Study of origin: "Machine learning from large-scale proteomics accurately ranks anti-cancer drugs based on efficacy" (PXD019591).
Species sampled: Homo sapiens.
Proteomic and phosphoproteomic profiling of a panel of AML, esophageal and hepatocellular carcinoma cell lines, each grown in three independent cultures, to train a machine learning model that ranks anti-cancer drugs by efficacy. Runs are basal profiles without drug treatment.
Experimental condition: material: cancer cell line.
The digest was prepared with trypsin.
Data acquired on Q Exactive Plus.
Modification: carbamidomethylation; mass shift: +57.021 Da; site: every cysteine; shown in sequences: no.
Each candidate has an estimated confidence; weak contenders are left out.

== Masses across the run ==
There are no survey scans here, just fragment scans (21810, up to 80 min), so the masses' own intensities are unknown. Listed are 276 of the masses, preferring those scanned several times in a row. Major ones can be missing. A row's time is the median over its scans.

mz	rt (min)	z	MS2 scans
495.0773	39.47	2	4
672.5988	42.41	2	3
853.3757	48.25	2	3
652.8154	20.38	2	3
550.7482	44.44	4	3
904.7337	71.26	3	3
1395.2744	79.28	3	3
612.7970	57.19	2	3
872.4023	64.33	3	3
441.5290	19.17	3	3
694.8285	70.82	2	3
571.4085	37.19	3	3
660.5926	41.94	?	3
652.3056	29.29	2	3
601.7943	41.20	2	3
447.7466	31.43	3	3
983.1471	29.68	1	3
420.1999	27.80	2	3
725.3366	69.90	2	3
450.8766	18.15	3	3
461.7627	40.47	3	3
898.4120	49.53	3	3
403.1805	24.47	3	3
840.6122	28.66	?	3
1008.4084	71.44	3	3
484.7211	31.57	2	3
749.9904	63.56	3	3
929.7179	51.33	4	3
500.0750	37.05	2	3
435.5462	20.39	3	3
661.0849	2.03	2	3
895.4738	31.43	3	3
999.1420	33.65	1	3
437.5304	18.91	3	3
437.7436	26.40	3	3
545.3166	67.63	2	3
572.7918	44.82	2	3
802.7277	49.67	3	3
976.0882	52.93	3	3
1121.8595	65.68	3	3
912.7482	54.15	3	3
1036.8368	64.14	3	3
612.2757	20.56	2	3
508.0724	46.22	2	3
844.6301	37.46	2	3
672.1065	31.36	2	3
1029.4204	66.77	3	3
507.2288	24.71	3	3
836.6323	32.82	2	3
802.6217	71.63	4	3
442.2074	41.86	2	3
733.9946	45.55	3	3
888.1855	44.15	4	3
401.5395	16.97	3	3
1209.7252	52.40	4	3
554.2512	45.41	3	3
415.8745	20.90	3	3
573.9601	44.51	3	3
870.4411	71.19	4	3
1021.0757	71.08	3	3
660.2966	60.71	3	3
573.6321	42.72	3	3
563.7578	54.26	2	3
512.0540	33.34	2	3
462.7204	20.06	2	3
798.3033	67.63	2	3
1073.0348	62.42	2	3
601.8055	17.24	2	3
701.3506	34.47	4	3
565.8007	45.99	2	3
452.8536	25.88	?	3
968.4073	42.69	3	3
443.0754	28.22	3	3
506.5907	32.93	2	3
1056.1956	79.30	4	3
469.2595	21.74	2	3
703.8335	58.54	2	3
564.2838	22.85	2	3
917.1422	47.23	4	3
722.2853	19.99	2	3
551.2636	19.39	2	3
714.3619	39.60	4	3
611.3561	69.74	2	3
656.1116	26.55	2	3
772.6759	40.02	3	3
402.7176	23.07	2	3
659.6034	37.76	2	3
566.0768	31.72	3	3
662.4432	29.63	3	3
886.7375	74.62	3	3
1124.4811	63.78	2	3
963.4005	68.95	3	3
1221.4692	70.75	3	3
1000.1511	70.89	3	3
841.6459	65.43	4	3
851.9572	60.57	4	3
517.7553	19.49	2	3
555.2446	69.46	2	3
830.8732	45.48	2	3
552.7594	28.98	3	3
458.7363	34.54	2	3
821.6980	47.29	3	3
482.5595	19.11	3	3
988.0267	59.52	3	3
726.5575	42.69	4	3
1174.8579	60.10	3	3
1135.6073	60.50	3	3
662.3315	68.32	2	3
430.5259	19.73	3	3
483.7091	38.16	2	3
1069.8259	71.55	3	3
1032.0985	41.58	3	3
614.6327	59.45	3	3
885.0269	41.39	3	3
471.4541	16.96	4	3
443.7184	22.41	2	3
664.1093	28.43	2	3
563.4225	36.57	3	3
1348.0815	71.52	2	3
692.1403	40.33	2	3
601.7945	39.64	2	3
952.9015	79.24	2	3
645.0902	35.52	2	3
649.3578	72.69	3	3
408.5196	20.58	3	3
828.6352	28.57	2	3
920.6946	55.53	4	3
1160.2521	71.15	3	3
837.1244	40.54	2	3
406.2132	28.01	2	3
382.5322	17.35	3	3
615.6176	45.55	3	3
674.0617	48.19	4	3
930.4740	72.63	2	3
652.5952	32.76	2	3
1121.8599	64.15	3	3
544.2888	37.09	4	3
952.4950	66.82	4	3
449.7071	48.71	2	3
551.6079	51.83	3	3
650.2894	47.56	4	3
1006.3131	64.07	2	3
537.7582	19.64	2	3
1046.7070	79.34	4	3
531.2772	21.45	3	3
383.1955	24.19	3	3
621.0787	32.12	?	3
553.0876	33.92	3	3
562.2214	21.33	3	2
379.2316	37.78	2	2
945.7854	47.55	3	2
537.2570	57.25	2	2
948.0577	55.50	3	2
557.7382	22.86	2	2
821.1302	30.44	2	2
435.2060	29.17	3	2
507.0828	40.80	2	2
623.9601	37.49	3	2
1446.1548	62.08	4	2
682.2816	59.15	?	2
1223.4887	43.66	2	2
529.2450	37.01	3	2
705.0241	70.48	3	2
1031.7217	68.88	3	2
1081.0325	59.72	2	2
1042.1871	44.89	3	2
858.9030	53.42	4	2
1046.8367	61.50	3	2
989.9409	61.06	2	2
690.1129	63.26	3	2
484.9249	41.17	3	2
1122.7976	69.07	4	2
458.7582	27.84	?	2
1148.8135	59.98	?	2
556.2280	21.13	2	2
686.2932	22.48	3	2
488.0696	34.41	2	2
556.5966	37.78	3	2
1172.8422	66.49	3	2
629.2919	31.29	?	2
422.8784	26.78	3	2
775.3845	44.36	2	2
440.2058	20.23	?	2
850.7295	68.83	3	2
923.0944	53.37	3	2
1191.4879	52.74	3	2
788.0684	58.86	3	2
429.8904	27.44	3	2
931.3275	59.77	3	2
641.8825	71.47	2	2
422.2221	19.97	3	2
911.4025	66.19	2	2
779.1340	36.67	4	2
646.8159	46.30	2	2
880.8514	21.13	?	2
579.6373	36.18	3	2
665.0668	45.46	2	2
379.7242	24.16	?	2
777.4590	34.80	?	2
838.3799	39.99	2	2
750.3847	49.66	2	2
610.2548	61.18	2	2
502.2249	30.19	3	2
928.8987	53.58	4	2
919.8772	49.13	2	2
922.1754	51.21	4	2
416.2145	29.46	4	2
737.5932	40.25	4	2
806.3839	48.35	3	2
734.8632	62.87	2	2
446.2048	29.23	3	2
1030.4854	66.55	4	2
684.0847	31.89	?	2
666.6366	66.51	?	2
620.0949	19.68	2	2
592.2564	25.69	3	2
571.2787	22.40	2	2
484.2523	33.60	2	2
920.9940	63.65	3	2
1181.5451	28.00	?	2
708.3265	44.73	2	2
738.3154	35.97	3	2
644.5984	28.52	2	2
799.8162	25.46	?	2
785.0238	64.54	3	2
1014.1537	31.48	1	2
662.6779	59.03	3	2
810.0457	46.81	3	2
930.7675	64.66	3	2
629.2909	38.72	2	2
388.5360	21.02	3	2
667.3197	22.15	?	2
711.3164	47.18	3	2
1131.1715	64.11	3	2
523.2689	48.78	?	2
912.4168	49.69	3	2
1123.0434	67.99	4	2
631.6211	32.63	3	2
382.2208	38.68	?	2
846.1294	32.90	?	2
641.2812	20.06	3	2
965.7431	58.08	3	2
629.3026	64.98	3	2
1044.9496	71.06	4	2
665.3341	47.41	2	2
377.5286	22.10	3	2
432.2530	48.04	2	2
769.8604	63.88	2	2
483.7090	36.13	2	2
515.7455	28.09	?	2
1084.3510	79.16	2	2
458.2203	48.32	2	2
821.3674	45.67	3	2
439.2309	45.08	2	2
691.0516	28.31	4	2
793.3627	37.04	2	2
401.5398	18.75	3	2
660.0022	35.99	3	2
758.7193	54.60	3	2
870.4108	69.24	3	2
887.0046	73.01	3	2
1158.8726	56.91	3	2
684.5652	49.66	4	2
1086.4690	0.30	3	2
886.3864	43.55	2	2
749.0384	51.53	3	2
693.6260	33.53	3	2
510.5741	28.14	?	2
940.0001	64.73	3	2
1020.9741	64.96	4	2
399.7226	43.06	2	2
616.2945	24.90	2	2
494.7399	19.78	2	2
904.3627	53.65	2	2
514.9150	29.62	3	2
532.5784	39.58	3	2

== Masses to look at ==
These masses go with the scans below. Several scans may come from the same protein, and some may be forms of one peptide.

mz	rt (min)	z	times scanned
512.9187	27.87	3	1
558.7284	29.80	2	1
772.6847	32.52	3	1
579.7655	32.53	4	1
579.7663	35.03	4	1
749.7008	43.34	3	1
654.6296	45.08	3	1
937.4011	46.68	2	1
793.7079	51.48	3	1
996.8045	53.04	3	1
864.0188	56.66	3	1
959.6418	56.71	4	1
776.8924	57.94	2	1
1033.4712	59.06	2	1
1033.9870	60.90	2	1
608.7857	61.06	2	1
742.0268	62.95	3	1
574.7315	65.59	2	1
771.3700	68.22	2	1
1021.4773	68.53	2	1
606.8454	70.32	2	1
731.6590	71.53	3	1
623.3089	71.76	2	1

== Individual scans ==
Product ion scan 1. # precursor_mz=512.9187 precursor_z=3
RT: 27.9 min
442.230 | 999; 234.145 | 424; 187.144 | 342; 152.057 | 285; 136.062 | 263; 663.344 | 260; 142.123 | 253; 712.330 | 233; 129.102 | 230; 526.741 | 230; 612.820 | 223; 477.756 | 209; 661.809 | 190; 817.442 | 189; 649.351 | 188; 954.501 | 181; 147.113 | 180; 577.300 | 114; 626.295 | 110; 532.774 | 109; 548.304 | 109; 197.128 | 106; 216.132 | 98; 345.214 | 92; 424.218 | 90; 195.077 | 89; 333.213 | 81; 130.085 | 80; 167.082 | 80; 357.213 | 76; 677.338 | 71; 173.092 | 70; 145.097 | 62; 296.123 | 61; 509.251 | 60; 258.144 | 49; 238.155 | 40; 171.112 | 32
Peak labels:
y(1): 147.113
y(2): 234.145
y(3): 333.213
y(6): 548.304
y(7): 649.351
y(10)++: 526.741
y(12)++: 626.295
y(13)++: 661.809
y(14)++: 712.330
b(4): 357.213
y(1)-H2O: 129.102
y(1)-NH3: 130.085
y(2)-H2O: 216.132
y(9)-H3PO4: 817.442
y(10)-H3PO4: 954.501
y(10)-H3PO4++: 477.756
y(12)-H3PO4++: 577.300
y(13)-H3PO4++: 612.820
y(14)-H3PO4++: 663.344
b(2)-H2O: 197.128
a(2): 187.144
internal TA-CO: 145.097
internal AV: 171.112
internal TA: 173.092
internal VTG: 258.144
Putative IDs:
1. ITAAQHS(ph)VTGSAVSK (prob. 98%)
Protein: Phosphatidylinositol-binding clathrin assembly protein (PICALM, Q13492)

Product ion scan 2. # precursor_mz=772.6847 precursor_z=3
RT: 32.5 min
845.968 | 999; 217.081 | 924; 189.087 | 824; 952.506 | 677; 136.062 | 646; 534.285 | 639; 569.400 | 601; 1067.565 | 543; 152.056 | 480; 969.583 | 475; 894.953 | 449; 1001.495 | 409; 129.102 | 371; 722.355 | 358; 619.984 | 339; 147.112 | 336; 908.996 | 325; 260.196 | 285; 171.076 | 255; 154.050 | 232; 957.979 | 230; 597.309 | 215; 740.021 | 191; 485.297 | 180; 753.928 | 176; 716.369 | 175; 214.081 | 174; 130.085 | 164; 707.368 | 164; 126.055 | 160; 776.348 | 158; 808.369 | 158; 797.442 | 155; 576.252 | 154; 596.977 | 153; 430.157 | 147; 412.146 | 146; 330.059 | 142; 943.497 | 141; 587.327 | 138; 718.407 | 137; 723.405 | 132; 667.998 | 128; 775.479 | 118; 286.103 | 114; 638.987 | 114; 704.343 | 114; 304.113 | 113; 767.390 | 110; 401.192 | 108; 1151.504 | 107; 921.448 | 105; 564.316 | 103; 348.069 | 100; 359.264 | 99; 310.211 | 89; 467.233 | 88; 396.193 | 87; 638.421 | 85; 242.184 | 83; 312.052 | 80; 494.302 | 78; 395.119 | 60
Peak labels:
y(1): 147.112
y(2): 260.196
y(3): 359.264
y(5): 569.400
y(9): 1067.565
y(9)++: 534.285
y(17)++: 894.953
b(2): 217.081
b(3): 304.113
y(1)-H2O: 129.102
y(1)-NH3: 130.085
y(2)-H2O: 242.184
y(6)-H3PO4: 638.421
y(7)-H3PO4: 775.479
y(8)-H2O: 952.506
y(9)-H3PO4: 969.583
y(9)-H3PO4++: 485.297
y(14)-H3PO4++: 718.407
y(15)-H3PO4++: 753.928
y(16)-H3PO4++: 797.442
y(17)-H3PO4++: 845.968
y(19)-H3PO4++: 957.979
y(20)-H3PO4++: 1001.495
b(3)-H2O: 286.103
b(5)-H3PO4: 430.157
b(13)-H3PO4: 1151.504
b(13)-H3PO4++: 576.252
a(2): 189.087
prec-H3PO4+++: 740.021
internal PLV: 310.211
Putative IDs:
1. SESGS(ph)PSAGGHSKPPHS(ph)PLVLK (prob. 98%)
Protein: Myc proto-oncogene protein (MYC, P01106)

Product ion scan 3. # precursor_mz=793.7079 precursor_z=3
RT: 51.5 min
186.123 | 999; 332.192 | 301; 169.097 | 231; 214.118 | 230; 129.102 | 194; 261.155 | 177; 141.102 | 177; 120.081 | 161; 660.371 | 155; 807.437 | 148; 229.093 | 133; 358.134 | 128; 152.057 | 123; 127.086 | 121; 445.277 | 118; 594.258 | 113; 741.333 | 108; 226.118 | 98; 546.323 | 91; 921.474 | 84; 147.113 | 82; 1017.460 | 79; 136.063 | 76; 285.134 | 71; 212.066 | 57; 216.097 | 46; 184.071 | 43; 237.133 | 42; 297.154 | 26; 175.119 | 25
Peak labels:
y(1): 147.113
y(2): 261.155
y(3): 332.192
y(4): 445.277
y(5): 546.323
y(6): 660.371
y(7): 807.437
y(8): 921.474
b(2): 214.118
y(1)-H2O: 129.102
a(2): 186.123
internal NT: 216.097
internal NN: 229.093
internal VH: 237.133
internal HF: 285.134
internal NNE: 358.134
imm F: 120.081
Putative IDs:
1. NVNNEVHFFENNNFNTIANK (prob. 90%)
Protein: Eukaryotic translation initiation factor 2A (EIF2A, Q9BY44)

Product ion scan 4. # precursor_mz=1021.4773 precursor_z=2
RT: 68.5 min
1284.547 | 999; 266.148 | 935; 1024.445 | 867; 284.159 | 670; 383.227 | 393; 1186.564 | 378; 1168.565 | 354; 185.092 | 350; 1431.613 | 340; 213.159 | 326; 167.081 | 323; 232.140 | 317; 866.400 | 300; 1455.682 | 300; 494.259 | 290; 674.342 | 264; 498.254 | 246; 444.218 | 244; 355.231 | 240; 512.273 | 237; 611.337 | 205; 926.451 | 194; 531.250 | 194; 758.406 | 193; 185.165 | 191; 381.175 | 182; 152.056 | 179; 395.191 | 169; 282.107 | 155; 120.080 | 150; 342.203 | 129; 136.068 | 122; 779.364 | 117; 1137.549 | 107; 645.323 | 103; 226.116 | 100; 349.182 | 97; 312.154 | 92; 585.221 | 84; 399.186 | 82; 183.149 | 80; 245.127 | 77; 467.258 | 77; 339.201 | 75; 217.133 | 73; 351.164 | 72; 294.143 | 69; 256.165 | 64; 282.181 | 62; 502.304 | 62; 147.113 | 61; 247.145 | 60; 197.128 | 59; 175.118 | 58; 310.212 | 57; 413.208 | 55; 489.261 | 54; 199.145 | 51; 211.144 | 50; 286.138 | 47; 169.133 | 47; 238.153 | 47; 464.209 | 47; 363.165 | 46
Peak labels:
y(1): 147.113
y(5): 585.221
y(9): 1024.445
y(11): 1284.547
y(12): 1431.613
b(4): 413.208
b(5): 512.273
b(6): 611.337
b(7): 758.406
y(9)-H3PO4: 926.451
y(11)-H3PO4: 1186.564
b(4)-H2O: 395.191
b(5)-H2O: 494.259
internal PSV-H2O: 266.148
internal PSV: 284.159
internal PSVV: 383.227
internal DPSV: 399.186
imm F: 120.080
Putative IDs:
1. IDPSVVFPYPLNDSSS(ph)PK (prob. 55%)
2. IDPSVVFPYPLNDS(ph)SSPK (prob. 15%)
3. IDPSVVFPYPLNDSS(ph)SPK (prob. 15%)
These differ only in where the modification sits.
Protein: Myc proto-oncogene protein (MYC, P01106)

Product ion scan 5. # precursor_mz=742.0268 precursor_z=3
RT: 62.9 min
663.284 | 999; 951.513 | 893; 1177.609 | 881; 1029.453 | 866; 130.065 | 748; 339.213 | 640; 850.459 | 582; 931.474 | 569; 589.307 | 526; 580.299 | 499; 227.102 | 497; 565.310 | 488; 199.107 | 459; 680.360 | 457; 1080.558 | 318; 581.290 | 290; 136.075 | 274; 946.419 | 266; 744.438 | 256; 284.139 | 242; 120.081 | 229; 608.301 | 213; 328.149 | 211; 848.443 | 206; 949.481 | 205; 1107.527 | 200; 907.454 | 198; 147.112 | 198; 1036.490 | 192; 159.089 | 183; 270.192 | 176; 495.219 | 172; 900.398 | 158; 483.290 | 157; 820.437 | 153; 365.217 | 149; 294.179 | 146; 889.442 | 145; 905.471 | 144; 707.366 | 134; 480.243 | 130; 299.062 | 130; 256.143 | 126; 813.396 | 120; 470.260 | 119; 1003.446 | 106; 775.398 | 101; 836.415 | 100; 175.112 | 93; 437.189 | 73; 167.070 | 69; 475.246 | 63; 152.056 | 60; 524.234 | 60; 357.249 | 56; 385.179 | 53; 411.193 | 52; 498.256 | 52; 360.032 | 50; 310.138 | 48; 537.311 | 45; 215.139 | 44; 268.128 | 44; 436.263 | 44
Peak labels:
y(1): 147.112
y(2): 294.179
y(3): 365.217
y(4): 480.243
y(5): 581.290
y(6): 680.360
y(8): 850.459
y(9): 951.513
y(10): 1080.558
y(11): 1177.609
y(11)++: 589.307
b(2): 270.192
b(3): 437.189
b(5): 663.284
b(7): 946.419
b(8)++: 524.234
y(11)-H2O++: 580.299
b(3)-H3PO4: 339.213
b(4)-H3PO4: 436.263
b(5)-H3PO4: 565.310
b(7)-H3PO4: 848.443
b(8)-H3PO4: 949.481
b(8)-H2O: 1029.453
b(8)-H3PO4++: 475.246
internal TP: 199.107
internal PE: 227.102
internal PW-CO: 256.143
internal PW: 284.139
internal TPE-H2O: 310.138
internal TPE: 328.149
internal PETGL: 498.256
imm F: 120.081
imm W: 159.089
Putative IDs:
1. RLS(ph)PEPWTPETGLVTDAFK (prob. 99%)
Protein: Fatty acid CoA ligase Acsl3 (ACSL3, O95573) (or a close relative)

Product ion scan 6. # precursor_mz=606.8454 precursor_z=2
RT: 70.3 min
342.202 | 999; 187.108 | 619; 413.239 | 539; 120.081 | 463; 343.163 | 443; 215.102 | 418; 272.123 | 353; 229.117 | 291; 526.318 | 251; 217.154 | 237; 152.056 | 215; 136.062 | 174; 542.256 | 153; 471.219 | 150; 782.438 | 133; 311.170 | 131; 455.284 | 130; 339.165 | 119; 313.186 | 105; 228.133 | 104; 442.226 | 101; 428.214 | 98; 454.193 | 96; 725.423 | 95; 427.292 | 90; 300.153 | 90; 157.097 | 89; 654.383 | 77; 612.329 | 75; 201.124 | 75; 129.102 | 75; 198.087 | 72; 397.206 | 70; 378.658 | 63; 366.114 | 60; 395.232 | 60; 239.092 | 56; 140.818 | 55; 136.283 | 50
Peak labels:
y(2): 217.154
b(2): 229.117
b(3): 342.202
b(4): 455.284
b(5): 526.318
b(6): 654.383
b(7): 725.423
b(8): 782.438
y(4)-H2O: 413.239
a(2): 201.124
a(4): 427.292
internal AGV: 228.133
internal GVD: 272.123
internal LAQ: 313.186
Putative IDs:
1. LDLLAQAGVDVV (prob. 99%)
Protein: Inosine-5'-monophosphate dehydrogenase 2 (IMPDH2, P12268)

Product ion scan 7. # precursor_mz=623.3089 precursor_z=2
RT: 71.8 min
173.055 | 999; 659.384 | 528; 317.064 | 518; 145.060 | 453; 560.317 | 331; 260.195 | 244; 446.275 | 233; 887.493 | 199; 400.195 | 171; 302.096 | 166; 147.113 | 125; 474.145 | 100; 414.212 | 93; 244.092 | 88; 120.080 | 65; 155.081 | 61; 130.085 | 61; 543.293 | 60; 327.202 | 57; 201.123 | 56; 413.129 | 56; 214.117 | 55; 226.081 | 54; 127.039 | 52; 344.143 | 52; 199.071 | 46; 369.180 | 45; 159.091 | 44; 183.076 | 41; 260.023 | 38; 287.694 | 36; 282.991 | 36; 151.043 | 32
Peak labels:
y(1): 147.113
y(2): 260.195
y(3): 446.275
y(4): 560.317
y(5): 659.384
y(7): 887.493
b(1): 173.055
b(2): 244.092
b(4): 474.145
y(1)-NH3: 130.085
y(4)-NH3: 543.293
b(2)-H2O: 226.081
a(1): 145.060
internal VN: 214.117
internal ADD: 302.096
internal IVN: 327.202
internal DDI: 344.143
internal VNW: 400.195
internal NWL: 414.212
imm W: 159.091
Putative IDs:
1. (carb)-EADDIVNWLK (prob. 90%)
Protein: Protein disulfide-isomerase (P4HB, P07237)

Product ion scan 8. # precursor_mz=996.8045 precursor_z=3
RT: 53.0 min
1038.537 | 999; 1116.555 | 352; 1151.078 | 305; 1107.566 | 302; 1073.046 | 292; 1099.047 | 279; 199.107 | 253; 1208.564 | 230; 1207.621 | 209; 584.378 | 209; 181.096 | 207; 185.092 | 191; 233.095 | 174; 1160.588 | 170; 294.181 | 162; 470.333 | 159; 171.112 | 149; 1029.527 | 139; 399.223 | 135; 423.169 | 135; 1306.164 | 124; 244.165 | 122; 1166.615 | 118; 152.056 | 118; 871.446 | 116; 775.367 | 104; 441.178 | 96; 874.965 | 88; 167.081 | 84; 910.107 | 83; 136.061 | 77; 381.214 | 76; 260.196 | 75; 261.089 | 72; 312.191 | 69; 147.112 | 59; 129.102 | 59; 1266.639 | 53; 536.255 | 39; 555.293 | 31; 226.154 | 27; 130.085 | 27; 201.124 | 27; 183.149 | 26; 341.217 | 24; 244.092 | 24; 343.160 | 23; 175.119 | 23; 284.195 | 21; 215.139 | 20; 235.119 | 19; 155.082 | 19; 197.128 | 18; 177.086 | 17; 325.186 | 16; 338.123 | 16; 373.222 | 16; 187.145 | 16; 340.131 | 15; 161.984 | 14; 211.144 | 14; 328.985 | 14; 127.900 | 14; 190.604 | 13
Peak labels:
y(1): 147.112
y(2): 260.196
y(3)++: 187.145
y(4): 470.333
y(5): 584.378
y(11): 1166.615
y(16)++: 874.965
y(19)++: 1038.537
y(25)+++: 910.107
b(2): 261.089
y(1)-H2O: 129.102
y(1)-NH3: 130.085
y(19)-H2O++: 1029.527
y(20)-H3PO4++: 1073.046
y(21)-H3PO4++: 1116.555
b(3)-H2O: 340.131
b(4)-H2O: 441.178
a(2): 233.095
internal GP: 155.082
internal PT-CO: 171.112
internal PT-H2O: 181.096
internal PL-CO: 183.149
internal TL-H2O: 197.128
internal PT: 199.107
internal LS: 201.124
internal PL: 211.144
internal TL: 215.139
internal QD: 244.092
internal PTL-H2O: 294.181
internal PTL: 312.191
internal NPL: 325.186
internal PTLS: 399.223
Putative IDs:
1. EMPTLSSS(ph)PTEERPTVGPGQQDNPLLK (prob. 85%)
Protein: Lysine-specific demethylase 3B (KDM3B, Q7LBC6)

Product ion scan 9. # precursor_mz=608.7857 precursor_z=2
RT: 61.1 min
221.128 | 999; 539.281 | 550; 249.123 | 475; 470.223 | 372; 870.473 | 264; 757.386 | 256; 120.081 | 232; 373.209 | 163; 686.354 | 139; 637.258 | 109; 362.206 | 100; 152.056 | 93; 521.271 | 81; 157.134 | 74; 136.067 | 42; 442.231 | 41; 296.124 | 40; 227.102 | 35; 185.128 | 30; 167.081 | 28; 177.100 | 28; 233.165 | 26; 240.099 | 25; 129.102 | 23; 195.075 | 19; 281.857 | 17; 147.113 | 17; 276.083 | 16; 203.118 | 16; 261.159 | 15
Peak labels:
y(1): 147.113
y(3): 373.209
y(5): 637.258
b(2): 249.123
b(3): 362.206
y(1)-H2O: 129.102
y(4)-H3PO4: 442.231
y(5)-H3PO4: 539.281
y(6)-H3PO4: 686.354
y(7)-H3PO4: 757.386
y(8)-H3PO4: 870.473
a(2): 221.128
internal LA-CO: 157.134
internal LA: 185.128
internal PE: 227.102
internal FL-CO: 233.165
internal FL: 261.159
imm F: 120.081
Putative IDs:
1. TFLAFPS(ph)PEK (prob. 99%)
Protein: Ran GTPase-activating protein 1 (RANGAP1, P46060)

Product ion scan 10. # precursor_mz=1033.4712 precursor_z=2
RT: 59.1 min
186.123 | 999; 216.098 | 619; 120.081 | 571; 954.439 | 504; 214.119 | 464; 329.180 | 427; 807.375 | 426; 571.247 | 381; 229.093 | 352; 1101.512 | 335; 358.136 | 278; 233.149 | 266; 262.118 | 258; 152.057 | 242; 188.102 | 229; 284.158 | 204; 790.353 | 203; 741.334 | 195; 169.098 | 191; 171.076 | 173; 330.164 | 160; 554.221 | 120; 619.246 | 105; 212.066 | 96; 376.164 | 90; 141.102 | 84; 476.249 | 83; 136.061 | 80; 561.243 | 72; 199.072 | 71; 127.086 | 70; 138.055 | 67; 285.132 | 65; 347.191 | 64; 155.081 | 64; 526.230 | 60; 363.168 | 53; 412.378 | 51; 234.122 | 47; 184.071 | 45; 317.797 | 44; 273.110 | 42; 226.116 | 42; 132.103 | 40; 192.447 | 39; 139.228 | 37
Compared with scan 3, this peptide measures about 313.17 Da lighter. The peaks in common include scan 3's b(2). Shifted by that mass: scan 3's y(4) to 132.103 (y(1) here), y(5) to 233.149 (y(2) here), y(6) to 347.191 (y(3) here).
Peak labels:
y(1): 132.103
y(2): 233.149
y(3): 347.191
b(2): 214.119
b(5): 571.247
b(7): 807.375
b(8): 954.439
b(9): 1101.512
y(3)-H2O: 329.180
y(3)-NH3: 330.164
y(4)-H2O: 476.249
b(5)-NH3: 554.221
b(7)-NH3: 790.353
a(2): 186.123
internal NT-CO: 188.102
internal NT: 216.098
internal NN: 229.093
internal NF-CO: 234.122
internal NF: 262.118
internal HF: 285.132
internal NNE: 358.136
internal FNT: 363.168
internal NNF: 376.164
internal HFFE: 561.243
imm F: 120.081
Putative IDs:
1. NVNNEVHFFENNNFNTI (prob. 99%)
Protein: Eukaryotic translation initiation factor 2A (EIF2A, Q9BY44)

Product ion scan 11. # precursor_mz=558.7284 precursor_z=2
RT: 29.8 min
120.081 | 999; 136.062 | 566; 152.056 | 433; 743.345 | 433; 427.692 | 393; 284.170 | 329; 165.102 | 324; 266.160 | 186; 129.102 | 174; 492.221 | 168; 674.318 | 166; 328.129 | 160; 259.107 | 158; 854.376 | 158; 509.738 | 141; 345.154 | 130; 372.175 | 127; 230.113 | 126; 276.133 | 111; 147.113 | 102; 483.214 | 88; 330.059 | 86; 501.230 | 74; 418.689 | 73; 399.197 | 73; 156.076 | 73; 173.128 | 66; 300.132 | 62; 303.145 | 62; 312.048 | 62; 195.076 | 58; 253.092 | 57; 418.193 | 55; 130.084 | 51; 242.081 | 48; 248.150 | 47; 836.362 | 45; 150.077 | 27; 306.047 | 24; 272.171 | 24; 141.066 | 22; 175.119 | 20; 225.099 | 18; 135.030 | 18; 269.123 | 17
Peak labels:
y(1): 147.113
y(2): 284.170
y(3): 399.197
y(5): 674.318
b(2): 276.133
y(1)-H2O: 129.102
y(1)-NH3: 130.084
y(2)-H2O: 266.160
y(6)-H3PO4: 743.345
y(6)-H3PO4++: 372.175
b(2)-NH3: 259.107
b(3)-H3PO4: 345.154
b(4)-H3PO4: 492.221
prec-H3PO4++: 509.738
internal DH-CO: 225.099
internal DH: 253.092
imm F: 120.081
Putative IDs:
1. FQS(ph)FQDHK (prob. 99%)
Protein: Protein FRG1 (FRG1, Q14331)

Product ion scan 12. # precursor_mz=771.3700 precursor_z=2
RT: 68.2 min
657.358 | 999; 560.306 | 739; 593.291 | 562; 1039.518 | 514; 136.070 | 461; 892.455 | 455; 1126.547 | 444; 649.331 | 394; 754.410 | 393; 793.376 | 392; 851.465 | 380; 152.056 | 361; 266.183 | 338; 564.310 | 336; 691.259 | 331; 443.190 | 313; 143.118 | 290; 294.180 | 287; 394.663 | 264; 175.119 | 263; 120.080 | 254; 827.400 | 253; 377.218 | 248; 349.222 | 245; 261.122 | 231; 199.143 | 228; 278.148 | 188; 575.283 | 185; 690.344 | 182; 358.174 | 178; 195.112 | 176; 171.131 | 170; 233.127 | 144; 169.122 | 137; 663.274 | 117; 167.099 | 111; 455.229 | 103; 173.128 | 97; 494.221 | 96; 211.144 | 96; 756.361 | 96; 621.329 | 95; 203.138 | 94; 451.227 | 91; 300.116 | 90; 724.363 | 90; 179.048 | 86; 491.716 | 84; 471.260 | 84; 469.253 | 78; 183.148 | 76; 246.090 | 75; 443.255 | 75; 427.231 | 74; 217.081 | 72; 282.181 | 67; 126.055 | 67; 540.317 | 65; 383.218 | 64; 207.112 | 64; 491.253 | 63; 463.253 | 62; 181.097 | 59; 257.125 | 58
Peak labels:
y(2): 203.138
y(4): 463.253
y(5): 560.306
y(6): 657.358
y(7): 754.410
y(8): 851.465
b(2): 217.081
b(3)-H3PO4: 300.116
b(5)-H3PO4: 494.221
b(6)-H3PO4: 593.291
b(7)-H3PO4: 690.344
internal PPV: 294.180
internal PPY: 358.174
internal PPPY: 455.229
internal PPYL: 471.260
internal PPPPPY: 649.331
Putative IDs:
1. SET(ph)PPVPPPPPYLA (prob. 90%)
2. S(ph)ETPPVPPPPPYLA (prob. 5%)
These differ only in where the modification sits.
Protein: Protein PRRC2A (PRRC2A, P48634)

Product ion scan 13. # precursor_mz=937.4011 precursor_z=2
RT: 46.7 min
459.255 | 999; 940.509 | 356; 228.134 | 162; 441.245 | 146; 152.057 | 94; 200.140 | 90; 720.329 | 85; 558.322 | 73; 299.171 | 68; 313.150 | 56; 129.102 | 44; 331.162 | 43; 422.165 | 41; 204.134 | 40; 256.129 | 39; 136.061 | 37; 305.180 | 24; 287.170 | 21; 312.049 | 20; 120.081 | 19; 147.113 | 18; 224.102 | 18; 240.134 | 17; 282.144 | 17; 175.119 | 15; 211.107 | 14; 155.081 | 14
Peak labels:
y(1): 147.113
y(2): 204.134
y(3): 305.180
y(5): 459.255
y(6): 558.322
y(10): 940.509
b(2): 228.134
b(3): 299.171
y(1)-H2O: 129.102
y(3)-H2O: 287.170
y(5)-H2O: 441.245
b(2)-NH3: 211.107
b(3)-NH3: 282.144
a(2): 200.140
internal PG: 155.081
internal PGT: 256.129
internal PGTG: 313.150
Putative IDs:
1. NLATS(ph)ADT(ph)PPSTVPGTGK (prob. 45%)
2. NLAT(ph)SADT(ph)PPSTVPGTGK (prob. 30%)
3. NLAT(ph)S(ph)ADTPPSTVPGTGK (prob. 10%)
These differ only in where the modification sits.
Protein: Serine/threonine-protein kinase SMG1 (SMG1, Q96Q15)

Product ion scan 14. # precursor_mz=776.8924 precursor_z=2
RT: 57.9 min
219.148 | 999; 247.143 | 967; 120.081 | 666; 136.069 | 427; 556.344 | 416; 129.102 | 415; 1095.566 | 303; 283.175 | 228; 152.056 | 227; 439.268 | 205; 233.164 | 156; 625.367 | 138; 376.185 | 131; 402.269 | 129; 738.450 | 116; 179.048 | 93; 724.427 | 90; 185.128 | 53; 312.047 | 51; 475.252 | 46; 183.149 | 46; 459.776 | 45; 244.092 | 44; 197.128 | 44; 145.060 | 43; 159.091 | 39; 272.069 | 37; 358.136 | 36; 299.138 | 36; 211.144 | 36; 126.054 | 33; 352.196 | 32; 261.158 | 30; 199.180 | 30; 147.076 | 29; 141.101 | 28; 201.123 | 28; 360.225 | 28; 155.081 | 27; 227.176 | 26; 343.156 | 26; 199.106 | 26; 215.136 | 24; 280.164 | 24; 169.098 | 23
Peak labels:
y(4): 402.269
y(6): 556.344
b(2): 247.143
b(3): 360.225
b(4): 475.252
y(7)-H3PO4: 625.367
y(8)-H3PO4: 738.450
y(11)-H3PO4: 1095.566
a(2): 219.148
internal PG: 155.081
internal FI-CO: 233.164
internal DQ: 244.092
internal FI: 261.158
internal PGK: 283.175
internal DQN: 358.136
internal FID: 376.185
imm F: 120.081
Putative IDs:
1. VFIDQNLS(ph)PGKGVV (prob. 99%)
Protein: Transcription factor Dp-1 (TFDP1, Q14186)

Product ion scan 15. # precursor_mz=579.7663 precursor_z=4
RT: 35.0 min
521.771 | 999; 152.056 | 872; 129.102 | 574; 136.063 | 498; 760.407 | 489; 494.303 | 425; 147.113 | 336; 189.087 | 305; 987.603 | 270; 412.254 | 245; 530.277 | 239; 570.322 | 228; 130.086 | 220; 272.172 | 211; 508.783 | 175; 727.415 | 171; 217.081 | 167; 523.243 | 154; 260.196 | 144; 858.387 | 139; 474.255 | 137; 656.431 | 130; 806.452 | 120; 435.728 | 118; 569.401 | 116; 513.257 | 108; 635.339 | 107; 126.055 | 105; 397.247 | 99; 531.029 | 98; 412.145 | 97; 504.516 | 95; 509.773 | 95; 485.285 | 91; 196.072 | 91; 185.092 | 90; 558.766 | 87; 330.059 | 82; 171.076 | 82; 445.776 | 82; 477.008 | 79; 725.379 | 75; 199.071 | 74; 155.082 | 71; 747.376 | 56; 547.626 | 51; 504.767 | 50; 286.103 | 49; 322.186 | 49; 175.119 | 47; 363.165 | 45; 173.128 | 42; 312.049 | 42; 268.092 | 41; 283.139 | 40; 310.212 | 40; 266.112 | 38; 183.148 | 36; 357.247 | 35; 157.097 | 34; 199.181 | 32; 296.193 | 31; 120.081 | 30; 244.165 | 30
The same neutral mass as scan 2, in a different charge state, but 3 min later. A modification may sit on another residue here, which would move the fragments between the two sites. Shared peaks include that scan's b(2), y(1), y(2) and y(5).
Peak labels:
y(1): 147.113
y(2): 260.196
y(5): 569.401
y(6): 656.431
y(7)++: 397.247
y(8)++: 445.776
y(9): 987.603
y(9)++: 494.303
y(14)++: 727.415
y(14)+++: 485.285
y(16)++: 806.452
y(17)+++: 570.322
b(2): 217.081
y(1)-H2O: 129.102
y(1)-NH3: 130.086
b(2)-H2O: 199.071
b(3)-H3PO4: 286.103
a(2): 189.087
internal PLV: 310.212
Putative IDs:
1. SES(ph)GS(ph)PSAGGHSKPPHSPLVLK (prob. 75%)
2. S(ph)ESGS(ph)PSAGGHSKPPHSPLVLK (prob. 15%)
3. SESGS(ph)PS(ph)AGGHSKPPHSPLVLK (prob. 5%)
These differ only in where the modification sits.
Protein: Myc proto-oncogene protein (MYC, P01106)

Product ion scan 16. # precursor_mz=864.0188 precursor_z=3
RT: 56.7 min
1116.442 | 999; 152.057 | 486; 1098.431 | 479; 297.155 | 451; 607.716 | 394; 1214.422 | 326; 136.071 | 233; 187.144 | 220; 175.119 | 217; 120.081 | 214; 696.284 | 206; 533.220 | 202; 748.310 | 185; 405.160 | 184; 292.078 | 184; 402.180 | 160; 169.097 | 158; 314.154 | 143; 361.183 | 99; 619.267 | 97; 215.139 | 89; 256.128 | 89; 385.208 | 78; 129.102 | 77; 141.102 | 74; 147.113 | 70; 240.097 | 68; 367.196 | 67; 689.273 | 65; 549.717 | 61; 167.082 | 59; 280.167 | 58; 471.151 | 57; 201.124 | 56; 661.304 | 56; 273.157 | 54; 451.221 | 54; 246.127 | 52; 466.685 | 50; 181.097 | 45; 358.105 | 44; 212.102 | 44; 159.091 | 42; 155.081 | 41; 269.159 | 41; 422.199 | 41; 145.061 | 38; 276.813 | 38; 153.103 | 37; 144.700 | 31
Peak labels:
y(1): 175.119
y(3): 361.183
y(3)++: 181.097
y(5): 619.267
y(6): 748.310
y(10): 1214.422
y(10)++: 607.716
b(2): 292.078
b(3): 405.160
b(4): 533.220
b(5): 696.284
y(8)-H3PO4++: 466.685
y(10)-H3PO4: 1116.442
internal PA-CO: 141.102
internal PA: 169.097
internal SL: 201.124
internal SPA: 256.128
internal PAQ: 297.155
internal PSLS: 385.208
internal CLQ: 402.180
Putative IDs:
1. MCLQYPSLSPAQPSS(ph)DEEEGER (prob. 60%)
2. MCLQYPSLSPAQPS(ph)SDEEEGER (prob. 30%)
These differ only in where the modification sits.
Protein: Transcription factor PU.1 (SPI1, P17947)

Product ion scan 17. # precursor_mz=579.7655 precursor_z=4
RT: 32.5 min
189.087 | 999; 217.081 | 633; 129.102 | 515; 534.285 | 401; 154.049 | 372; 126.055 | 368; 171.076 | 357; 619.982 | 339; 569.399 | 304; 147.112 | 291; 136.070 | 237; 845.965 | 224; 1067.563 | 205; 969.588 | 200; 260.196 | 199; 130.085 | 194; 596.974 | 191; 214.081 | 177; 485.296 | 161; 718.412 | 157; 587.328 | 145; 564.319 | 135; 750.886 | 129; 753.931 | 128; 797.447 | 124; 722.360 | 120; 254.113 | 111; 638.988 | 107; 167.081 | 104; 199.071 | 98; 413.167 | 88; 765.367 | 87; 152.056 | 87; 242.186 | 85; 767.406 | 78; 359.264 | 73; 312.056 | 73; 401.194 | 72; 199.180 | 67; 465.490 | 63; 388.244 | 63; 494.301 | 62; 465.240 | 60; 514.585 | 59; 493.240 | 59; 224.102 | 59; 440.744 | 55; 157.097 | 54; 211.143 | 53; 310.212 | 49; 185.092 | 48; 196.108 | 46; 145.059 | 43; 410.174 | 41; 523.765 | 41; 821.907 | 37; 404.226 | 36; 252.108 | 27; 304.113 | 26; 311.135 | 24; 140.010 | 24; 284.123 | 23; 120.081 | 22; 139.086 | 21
Same neutral mass as scan 2, in a different charge state and at about the same time. Recurring here: scan 2's b(2), b(3), y(1), y(2), y(3), y(5), y(9) and y(9)++.
Peak labels:
y(1): 147.112
y(2): 260.196
y(3): 359.264
y(5): 569.399
y(9): 1067.563
y(9)++: 534.285
y(14)++: 767.406
y(17)+++: 596.974
b(2): 217.081
b(3): 304.113
y(1)-H2O: 129.102
y(1)-NH3: 130.085
y(2)-H2O: 242.186
y(7)-H3PO4++: 388.244
y(9)-H3PO4: 969.588
y(9)-H3PO4++: 485.296
y(14)-H3PO4++: 718.412
y(15)-H3PO4++: 753.931
y(16)-H3PO4++: 797.447
y(17)-H3PO4++: 845.965
b(2)-H2O: 199.071
a(2): 189.087
internal SG: 145.059
internal PS-CO: 157.097
internal PS-H2O: 167.081
internal PS: 185.092
internal PL: 211.143
internal GGH: 252.108
internal PLV: 310.212
internal SGS(ph): 312.056
Putative IDs:
1. SESGS(ph)PSAGGHSKPPHS(ph)PLVLK (prob. 95%)
Protein: Myc proto-oncogene protein (MYC, P01106)

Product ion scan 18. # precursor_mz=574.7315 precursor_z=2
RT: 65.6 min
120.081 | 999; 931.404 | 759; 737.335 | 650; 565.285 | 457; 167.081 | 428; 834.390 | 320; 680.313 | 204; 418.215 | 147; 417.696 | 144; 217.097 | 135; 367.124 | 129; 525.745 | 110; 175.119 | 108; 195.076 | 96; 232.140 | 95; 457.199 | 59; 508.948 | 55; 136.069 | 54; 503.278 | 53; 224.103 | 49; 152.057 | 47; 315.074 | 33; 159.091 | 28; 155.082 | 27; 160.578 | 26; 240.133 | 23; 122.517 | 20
Peak labels:
y(1): 175.119
y(2): 232.140
y(3): 418.215
y(4): 565.285
y(5): 680.313
y(6): 737.335
y(7): 834.390
y(7)++: 417.696
b(2): 315.074
b(2)-H3PO4: 217.097
prec-H3PO4++: 525.745
internal PG: 155.082
imm F: 120.081
imm W: 159.091
Putative IDs:
1. FS(ph)PGDFWGR (prob. 99%)
Protein: Ribosomal protein S6 kinase beta-1 (RPS6KB1, P23443)

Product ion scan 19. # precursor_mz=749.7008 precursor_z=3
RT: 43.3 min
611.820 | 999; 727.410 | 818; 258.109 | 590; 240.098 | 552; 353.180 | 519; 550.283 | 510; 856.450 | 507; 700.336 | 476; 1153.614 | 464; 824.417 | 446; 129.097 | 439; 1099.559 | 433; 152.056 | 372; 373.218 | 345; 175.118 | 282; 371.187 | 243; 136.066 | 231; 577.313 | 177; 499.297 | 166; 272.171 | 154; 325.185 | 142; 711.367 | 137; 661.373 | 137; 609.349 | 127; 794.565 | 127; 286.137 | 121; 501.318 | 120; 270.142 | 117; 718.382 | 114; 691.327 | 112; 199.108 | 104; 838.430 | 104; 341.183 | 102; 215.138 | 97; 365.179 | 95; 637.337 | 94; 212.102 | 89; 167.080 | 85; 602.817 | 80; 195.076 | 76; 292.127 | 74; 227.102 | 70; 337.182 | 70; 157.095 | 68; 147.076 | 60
Peak labels:
y(1): 175.118
y(3): 373.218
y(4): 501.318
y(6): 727.410
y(7): 856.450
y(10): 1153.614
y(10)++: 577.313
b(2): 258.109
b(3): 371.187
y(7)-H2O: 838.430
y(11)-H3PO4++: 611.820
b(2)-H2O: 240.098
b(3)-H2O: 353.180
b(7)-H2O: 711.367
internal PT: 199.108
internal LT: 215.138
internal EP: 227.102
internal SPT: 286.137
Putative IDs:
1. EQLLTGSPTS(ph)PTVEPEKPTR (prob. 60%)
2. EQLLTGS(ph)PTSPTVEPEKPTR (prob. 25%)
3. EQLLT(ph)GSPTSPTVEPEKPTR (prob. 5%)
These differ only in where the modification sits.
Protein: (E3-independent) E2 ubiquitin-conjugating enzyme (UBE2O, Q9C0C9)

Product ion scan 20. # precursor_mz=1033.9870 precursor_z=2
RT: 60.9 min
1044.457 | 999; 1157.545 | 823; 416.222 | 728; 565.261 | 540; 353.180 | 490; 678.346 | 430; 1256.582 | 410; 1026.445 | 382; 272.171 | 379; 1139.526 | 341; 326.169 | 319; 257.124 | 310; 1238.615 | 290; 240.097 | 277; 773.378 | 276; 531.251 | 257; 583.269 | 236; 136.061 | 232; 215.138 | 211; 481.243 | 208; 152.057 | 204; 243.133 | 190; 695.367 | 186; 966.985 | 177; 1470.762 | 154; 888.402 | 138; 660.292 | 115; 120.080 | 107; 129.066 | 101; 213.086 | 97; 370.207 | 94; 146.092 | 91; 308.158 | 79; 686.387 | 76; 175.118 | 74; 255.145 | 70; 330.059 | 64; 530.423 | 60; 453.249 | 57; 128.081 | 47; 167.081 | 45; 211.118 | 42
Peak labels:
y(1): 175.118
y(2): 272.171
y(4): 416.222
y(5): 531.251
y(6): 660.292
y(7): 773.378
y(8): 888.402
b(2): 257.124
b(3): 370.207
y(2)-NH3: 255.145
y(10)-H3PO4: 1044.457
y(11)-H3PO4: 1157.545
b(2)-NH3: 240.097
b(3)-NH3: 353.180
b(4)-H2O: 481.243
b(5)-NH3: 583.269
b(6)-H2O: 695.367
internal TL: 215.138
internal LE: 243.133
Putative IDs:
1. QQLETLVLSS(ph)DLEDGSPR (prob. 55%)
2. QQLETLVLS(ph)SDLEDGSPR (prob. 40%)
These differ only in where the modification sits.
Protein: Caspase recruitment domain-containing protein 9 (CARD9, Q9H257)

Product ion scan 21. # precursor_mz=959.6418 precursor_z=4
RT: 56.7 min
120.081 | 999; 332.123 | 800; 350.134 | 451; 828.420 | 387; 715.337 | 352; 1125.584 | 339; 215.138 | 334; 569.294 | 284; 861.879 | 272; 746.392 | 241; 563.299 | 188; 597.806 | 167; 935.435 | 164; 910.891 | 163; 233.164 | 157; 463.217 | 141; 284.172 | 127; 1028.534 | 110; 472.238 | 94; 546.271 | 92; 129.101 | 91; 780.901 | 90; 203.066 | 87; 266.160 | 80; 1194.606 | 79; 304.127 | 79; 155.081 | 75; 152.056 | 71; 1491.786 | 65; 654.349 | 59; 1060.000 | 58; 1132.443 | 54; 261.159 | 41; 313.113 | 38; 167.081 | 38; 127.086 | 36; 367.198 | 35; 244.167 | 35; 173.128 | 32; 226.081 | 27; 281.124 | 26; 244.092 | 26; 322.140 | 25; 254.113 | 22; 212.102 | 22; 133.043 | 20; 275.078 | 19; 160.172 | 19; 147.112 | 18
Peak labels:
y(1): 147.112
y(2): 284.172
y(6): 715.337
y(7): 828.420
y(9): 1028.534
y(10): 1125.584
y(10)++: 563.299
b(2): 203.066
b(3): 350.134
b(4): 463.217
y(1)-H2O: 129.101
y(2)-H2O: 266.160
y(11)-H3PO4: 1194.606
y(11)-H3PO4++: 597.806
y(12)-H3PO4++: 654.349
y(14)-H3PO4: 1491.786
y(14)-H3PO4++: 746.392
y(17)-H3PO4++: 935.435
b(3)-H2O: 332.123
a(3): 322.140
internal PN: 212.102
internal EN-H2O: 226.081
internal FI-CO: 233.164
internal EN: 244.092
internal FI: 261.159
internal NC: 275.078
imm F: 120.081
imm C(cam): 133.043
Putative IDs:
1. DSFIENS(ph)SSNCTSGSSKPNS(ph)PSIS(ph)PSILSNTEHK (prob. 75%)
Protein: Ataxin-2 (ATXN2, Q99700), if the peptide is right

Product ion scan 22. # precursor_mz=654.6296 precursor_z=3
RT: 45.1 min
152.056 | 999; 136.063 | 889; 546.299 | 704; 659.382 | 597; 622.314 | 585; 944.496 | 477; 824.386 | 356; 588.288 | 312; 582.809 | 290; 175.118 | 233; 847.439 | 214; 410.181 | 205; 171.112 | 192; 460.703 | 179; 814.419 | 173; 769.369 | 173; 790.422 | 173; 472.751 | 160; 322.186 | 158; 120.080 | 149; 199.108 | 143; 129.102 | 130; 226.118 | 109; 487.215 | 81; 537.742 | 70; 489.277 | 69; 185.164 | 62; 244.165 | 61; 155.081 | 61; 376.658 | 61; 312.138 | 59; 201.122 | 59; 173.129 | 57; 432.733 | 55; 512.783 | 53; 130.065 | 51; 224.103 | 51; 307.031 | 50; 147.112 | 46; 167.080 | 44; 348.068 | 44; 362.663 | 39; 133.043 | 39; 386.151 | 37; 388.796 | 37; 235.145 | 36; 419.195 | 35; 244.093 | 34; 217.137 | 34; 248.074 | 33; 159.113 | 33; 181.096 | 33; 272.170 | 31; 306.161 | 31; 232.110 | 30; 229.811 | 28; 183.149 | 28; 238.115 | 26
Peak labels:
y(1): 175.118
y(4): 489.277
y(5): 546.299
y(6): 659.382
y(7): 790.422
y(8): 847.439
y(9): 944.496
y(9)++: 472.751
b(2): 199.108
b(6)++: 376.658
y(14)-H3PO4++: 769.369
b(2)-H2O: 181.096
b(8)-H3PO4++: 460.703
b(10)-H3PO4++: 537.742
a(2): 171.112
internal PQC: 386.151
imm C(cam): 133.043
Putative IDs:
1. TPQCQHVS(ph)PGMLGSINR (prob. 99%)
Protein: Mis18-binding protein 1 (MIS18BP1, Q6P0N0)

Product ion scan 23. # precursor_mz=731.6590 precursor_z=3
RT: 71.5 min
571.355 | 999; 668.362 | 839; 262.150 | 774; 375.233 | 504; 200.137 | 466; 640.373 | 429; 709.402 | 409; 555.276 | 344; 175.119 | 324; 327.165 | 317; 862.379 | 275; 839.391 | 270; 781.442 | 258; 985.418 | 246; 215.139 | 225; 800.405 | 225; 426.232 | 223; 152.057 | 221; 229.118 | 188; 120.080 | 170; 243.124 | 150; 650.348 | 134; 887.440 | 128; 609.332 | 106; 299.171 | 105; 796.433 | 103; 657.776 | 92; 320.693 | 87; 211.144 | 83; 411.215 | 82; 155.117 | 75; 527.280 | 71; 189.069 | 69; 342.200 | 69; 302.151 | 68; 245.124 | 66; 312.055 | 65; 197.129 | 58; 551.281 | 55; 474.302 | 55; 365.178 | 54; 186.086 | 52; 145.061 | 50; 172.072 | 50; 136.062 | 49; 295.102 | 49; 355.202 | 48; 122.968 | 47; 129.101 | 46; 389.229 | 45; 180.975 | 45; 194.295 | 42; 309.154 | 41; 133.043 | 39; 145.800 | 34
Peak labels:
y(1): 175.119
y(2): 262.150
y(3): 375.233
y(4): 474.302
y(5): 571.355
y(8): 985.418
y(13)++: 657.776
b(2): 145.061
b(3): 312.055
y(2)-NH3: 245.124
y(6)-H3PO4: 640.373
y(6)-H3PO4++: 320.693
y(7)-H3PO4: 800.405
y(8)-H3PO4: 887.440
b(4)-H3PO4: 327.165
b(5)-H3PO4: 426.232
b(6)-H3PO4: 555.276
b(7)-H3PO4: 668.362
b(8)-H3PO4: 781.442
internal GGG: 172.072
internal AGG: 186.086
internal PV: 197.129
internal VE: 229.118
internal IAGG: 299.171
internal IVE: 342.200
imm C(cam): 133.043
Putative IDs:
1. SGS(ph)IVELIAGGGSSCS(ph)PVLSR (prob. 70%)
2. S(ph)GSIVELIAGGGSSCS(ph)PVLSR (prob. 30%)
These differ only in where the modification sits.
Protein: Huntingtin (HTT, P42858)

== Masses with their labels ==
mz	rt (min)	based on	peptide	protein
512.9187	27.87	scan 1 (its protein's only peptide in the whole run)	ITAAQHS(ph)VTGSAVSK	PICALM (rests on one peptide)
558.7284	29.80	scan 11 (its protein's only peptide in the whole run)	FQS(ph)FQDHK	FRG1 (rests on one peptide)
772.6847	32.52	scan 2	SESGS(ph)PSAGGHSKPPHS(ph)PLVLK	MYC
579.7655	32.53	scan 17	SESGS(ph)PSAGGHSKPPHS(ph)PLVLK	MYC
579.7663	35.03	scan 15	SES(ph)GS(ph)PSAGGHSKPPHSPLVLK (site uncertain)	MYC
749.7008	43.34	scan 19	EQLLTGSPTS(ph)PTVEPEKPTR (site uncertain)	UBE2O
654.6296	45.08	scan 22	TPQCQHVS(ph)PGMLGSINR	MIS18BP1
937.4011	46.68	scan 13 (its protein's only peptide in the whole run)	NLATS(ph)ADT(ph)PPSTVPGTGK (site uncertain)	SMG1 (rests on one peptide)
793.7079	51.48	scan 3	NVNNEVHFFENNNFNTIANK	EIF2A
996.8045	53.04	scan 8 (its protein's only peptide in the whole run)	EMPTLSSS(ph)PTEERPTVGPGQQDNPLLK	KDM3B (rests on one peptide)
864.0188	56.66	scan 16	MCLQYPSLSPAQPSS(ph)DEEEGER (site uncertain)	SPI1
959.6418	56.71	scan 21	DSFIENS(ph)SSNCTSGSSKPNS(ph)PSIS(ph)PSILSNTEHK (uncertain)	ATXN2, if the peptide is right
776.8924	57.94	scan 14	VFIDQNLS(ph)PGKGVV	TFDP1
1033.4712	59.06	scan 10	NVNNEVHFFENNNFNTI	EIF2A
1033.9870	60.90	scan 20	QQLETLVLSS(ph)DLEDGSPR (site uncertain)	CARD9
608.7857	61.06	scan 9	TFLAFPS(ph)PEK	RANGAP1
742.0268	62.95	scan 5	RLS(ph)PEPWTPETGLVTDAFK	ACSL3 (or a close relative)
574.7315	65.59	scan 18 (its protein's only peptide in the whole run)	FS(ph)PGDFWGR	RPS6KB1 (rests on one peptide)
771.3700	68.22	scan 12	SET(ph)PPVPPPPPYLA (site uncertain)	PRRC2A
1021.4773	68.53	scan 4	IDPSVVFPYPLNDSSS(ph)PK (site uncertain)	MYC
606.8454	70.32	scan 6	LDLLAQAGVDVV	IMPDH2
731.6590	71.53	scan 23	SGS(ph)IVELIAGGGSSCS(ph)PVLSR (site uncertain)	HTT
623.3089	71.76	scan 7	(carb)-EADDIVNWLK	P4HB

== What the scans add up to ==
- Scans 2, 4, 15 and 17: 2 peptides of Myc proto-oncogene protein (MYC, P01106). These scans cover residues 204-221 and 292-313 of its 454 residues.
- Scans 3 and 10: 2 peptides of Eukaryotic translation initiation factor 2A (EIF2A, Q9BY44). These scans cover residues 145-164 of its 585 residues.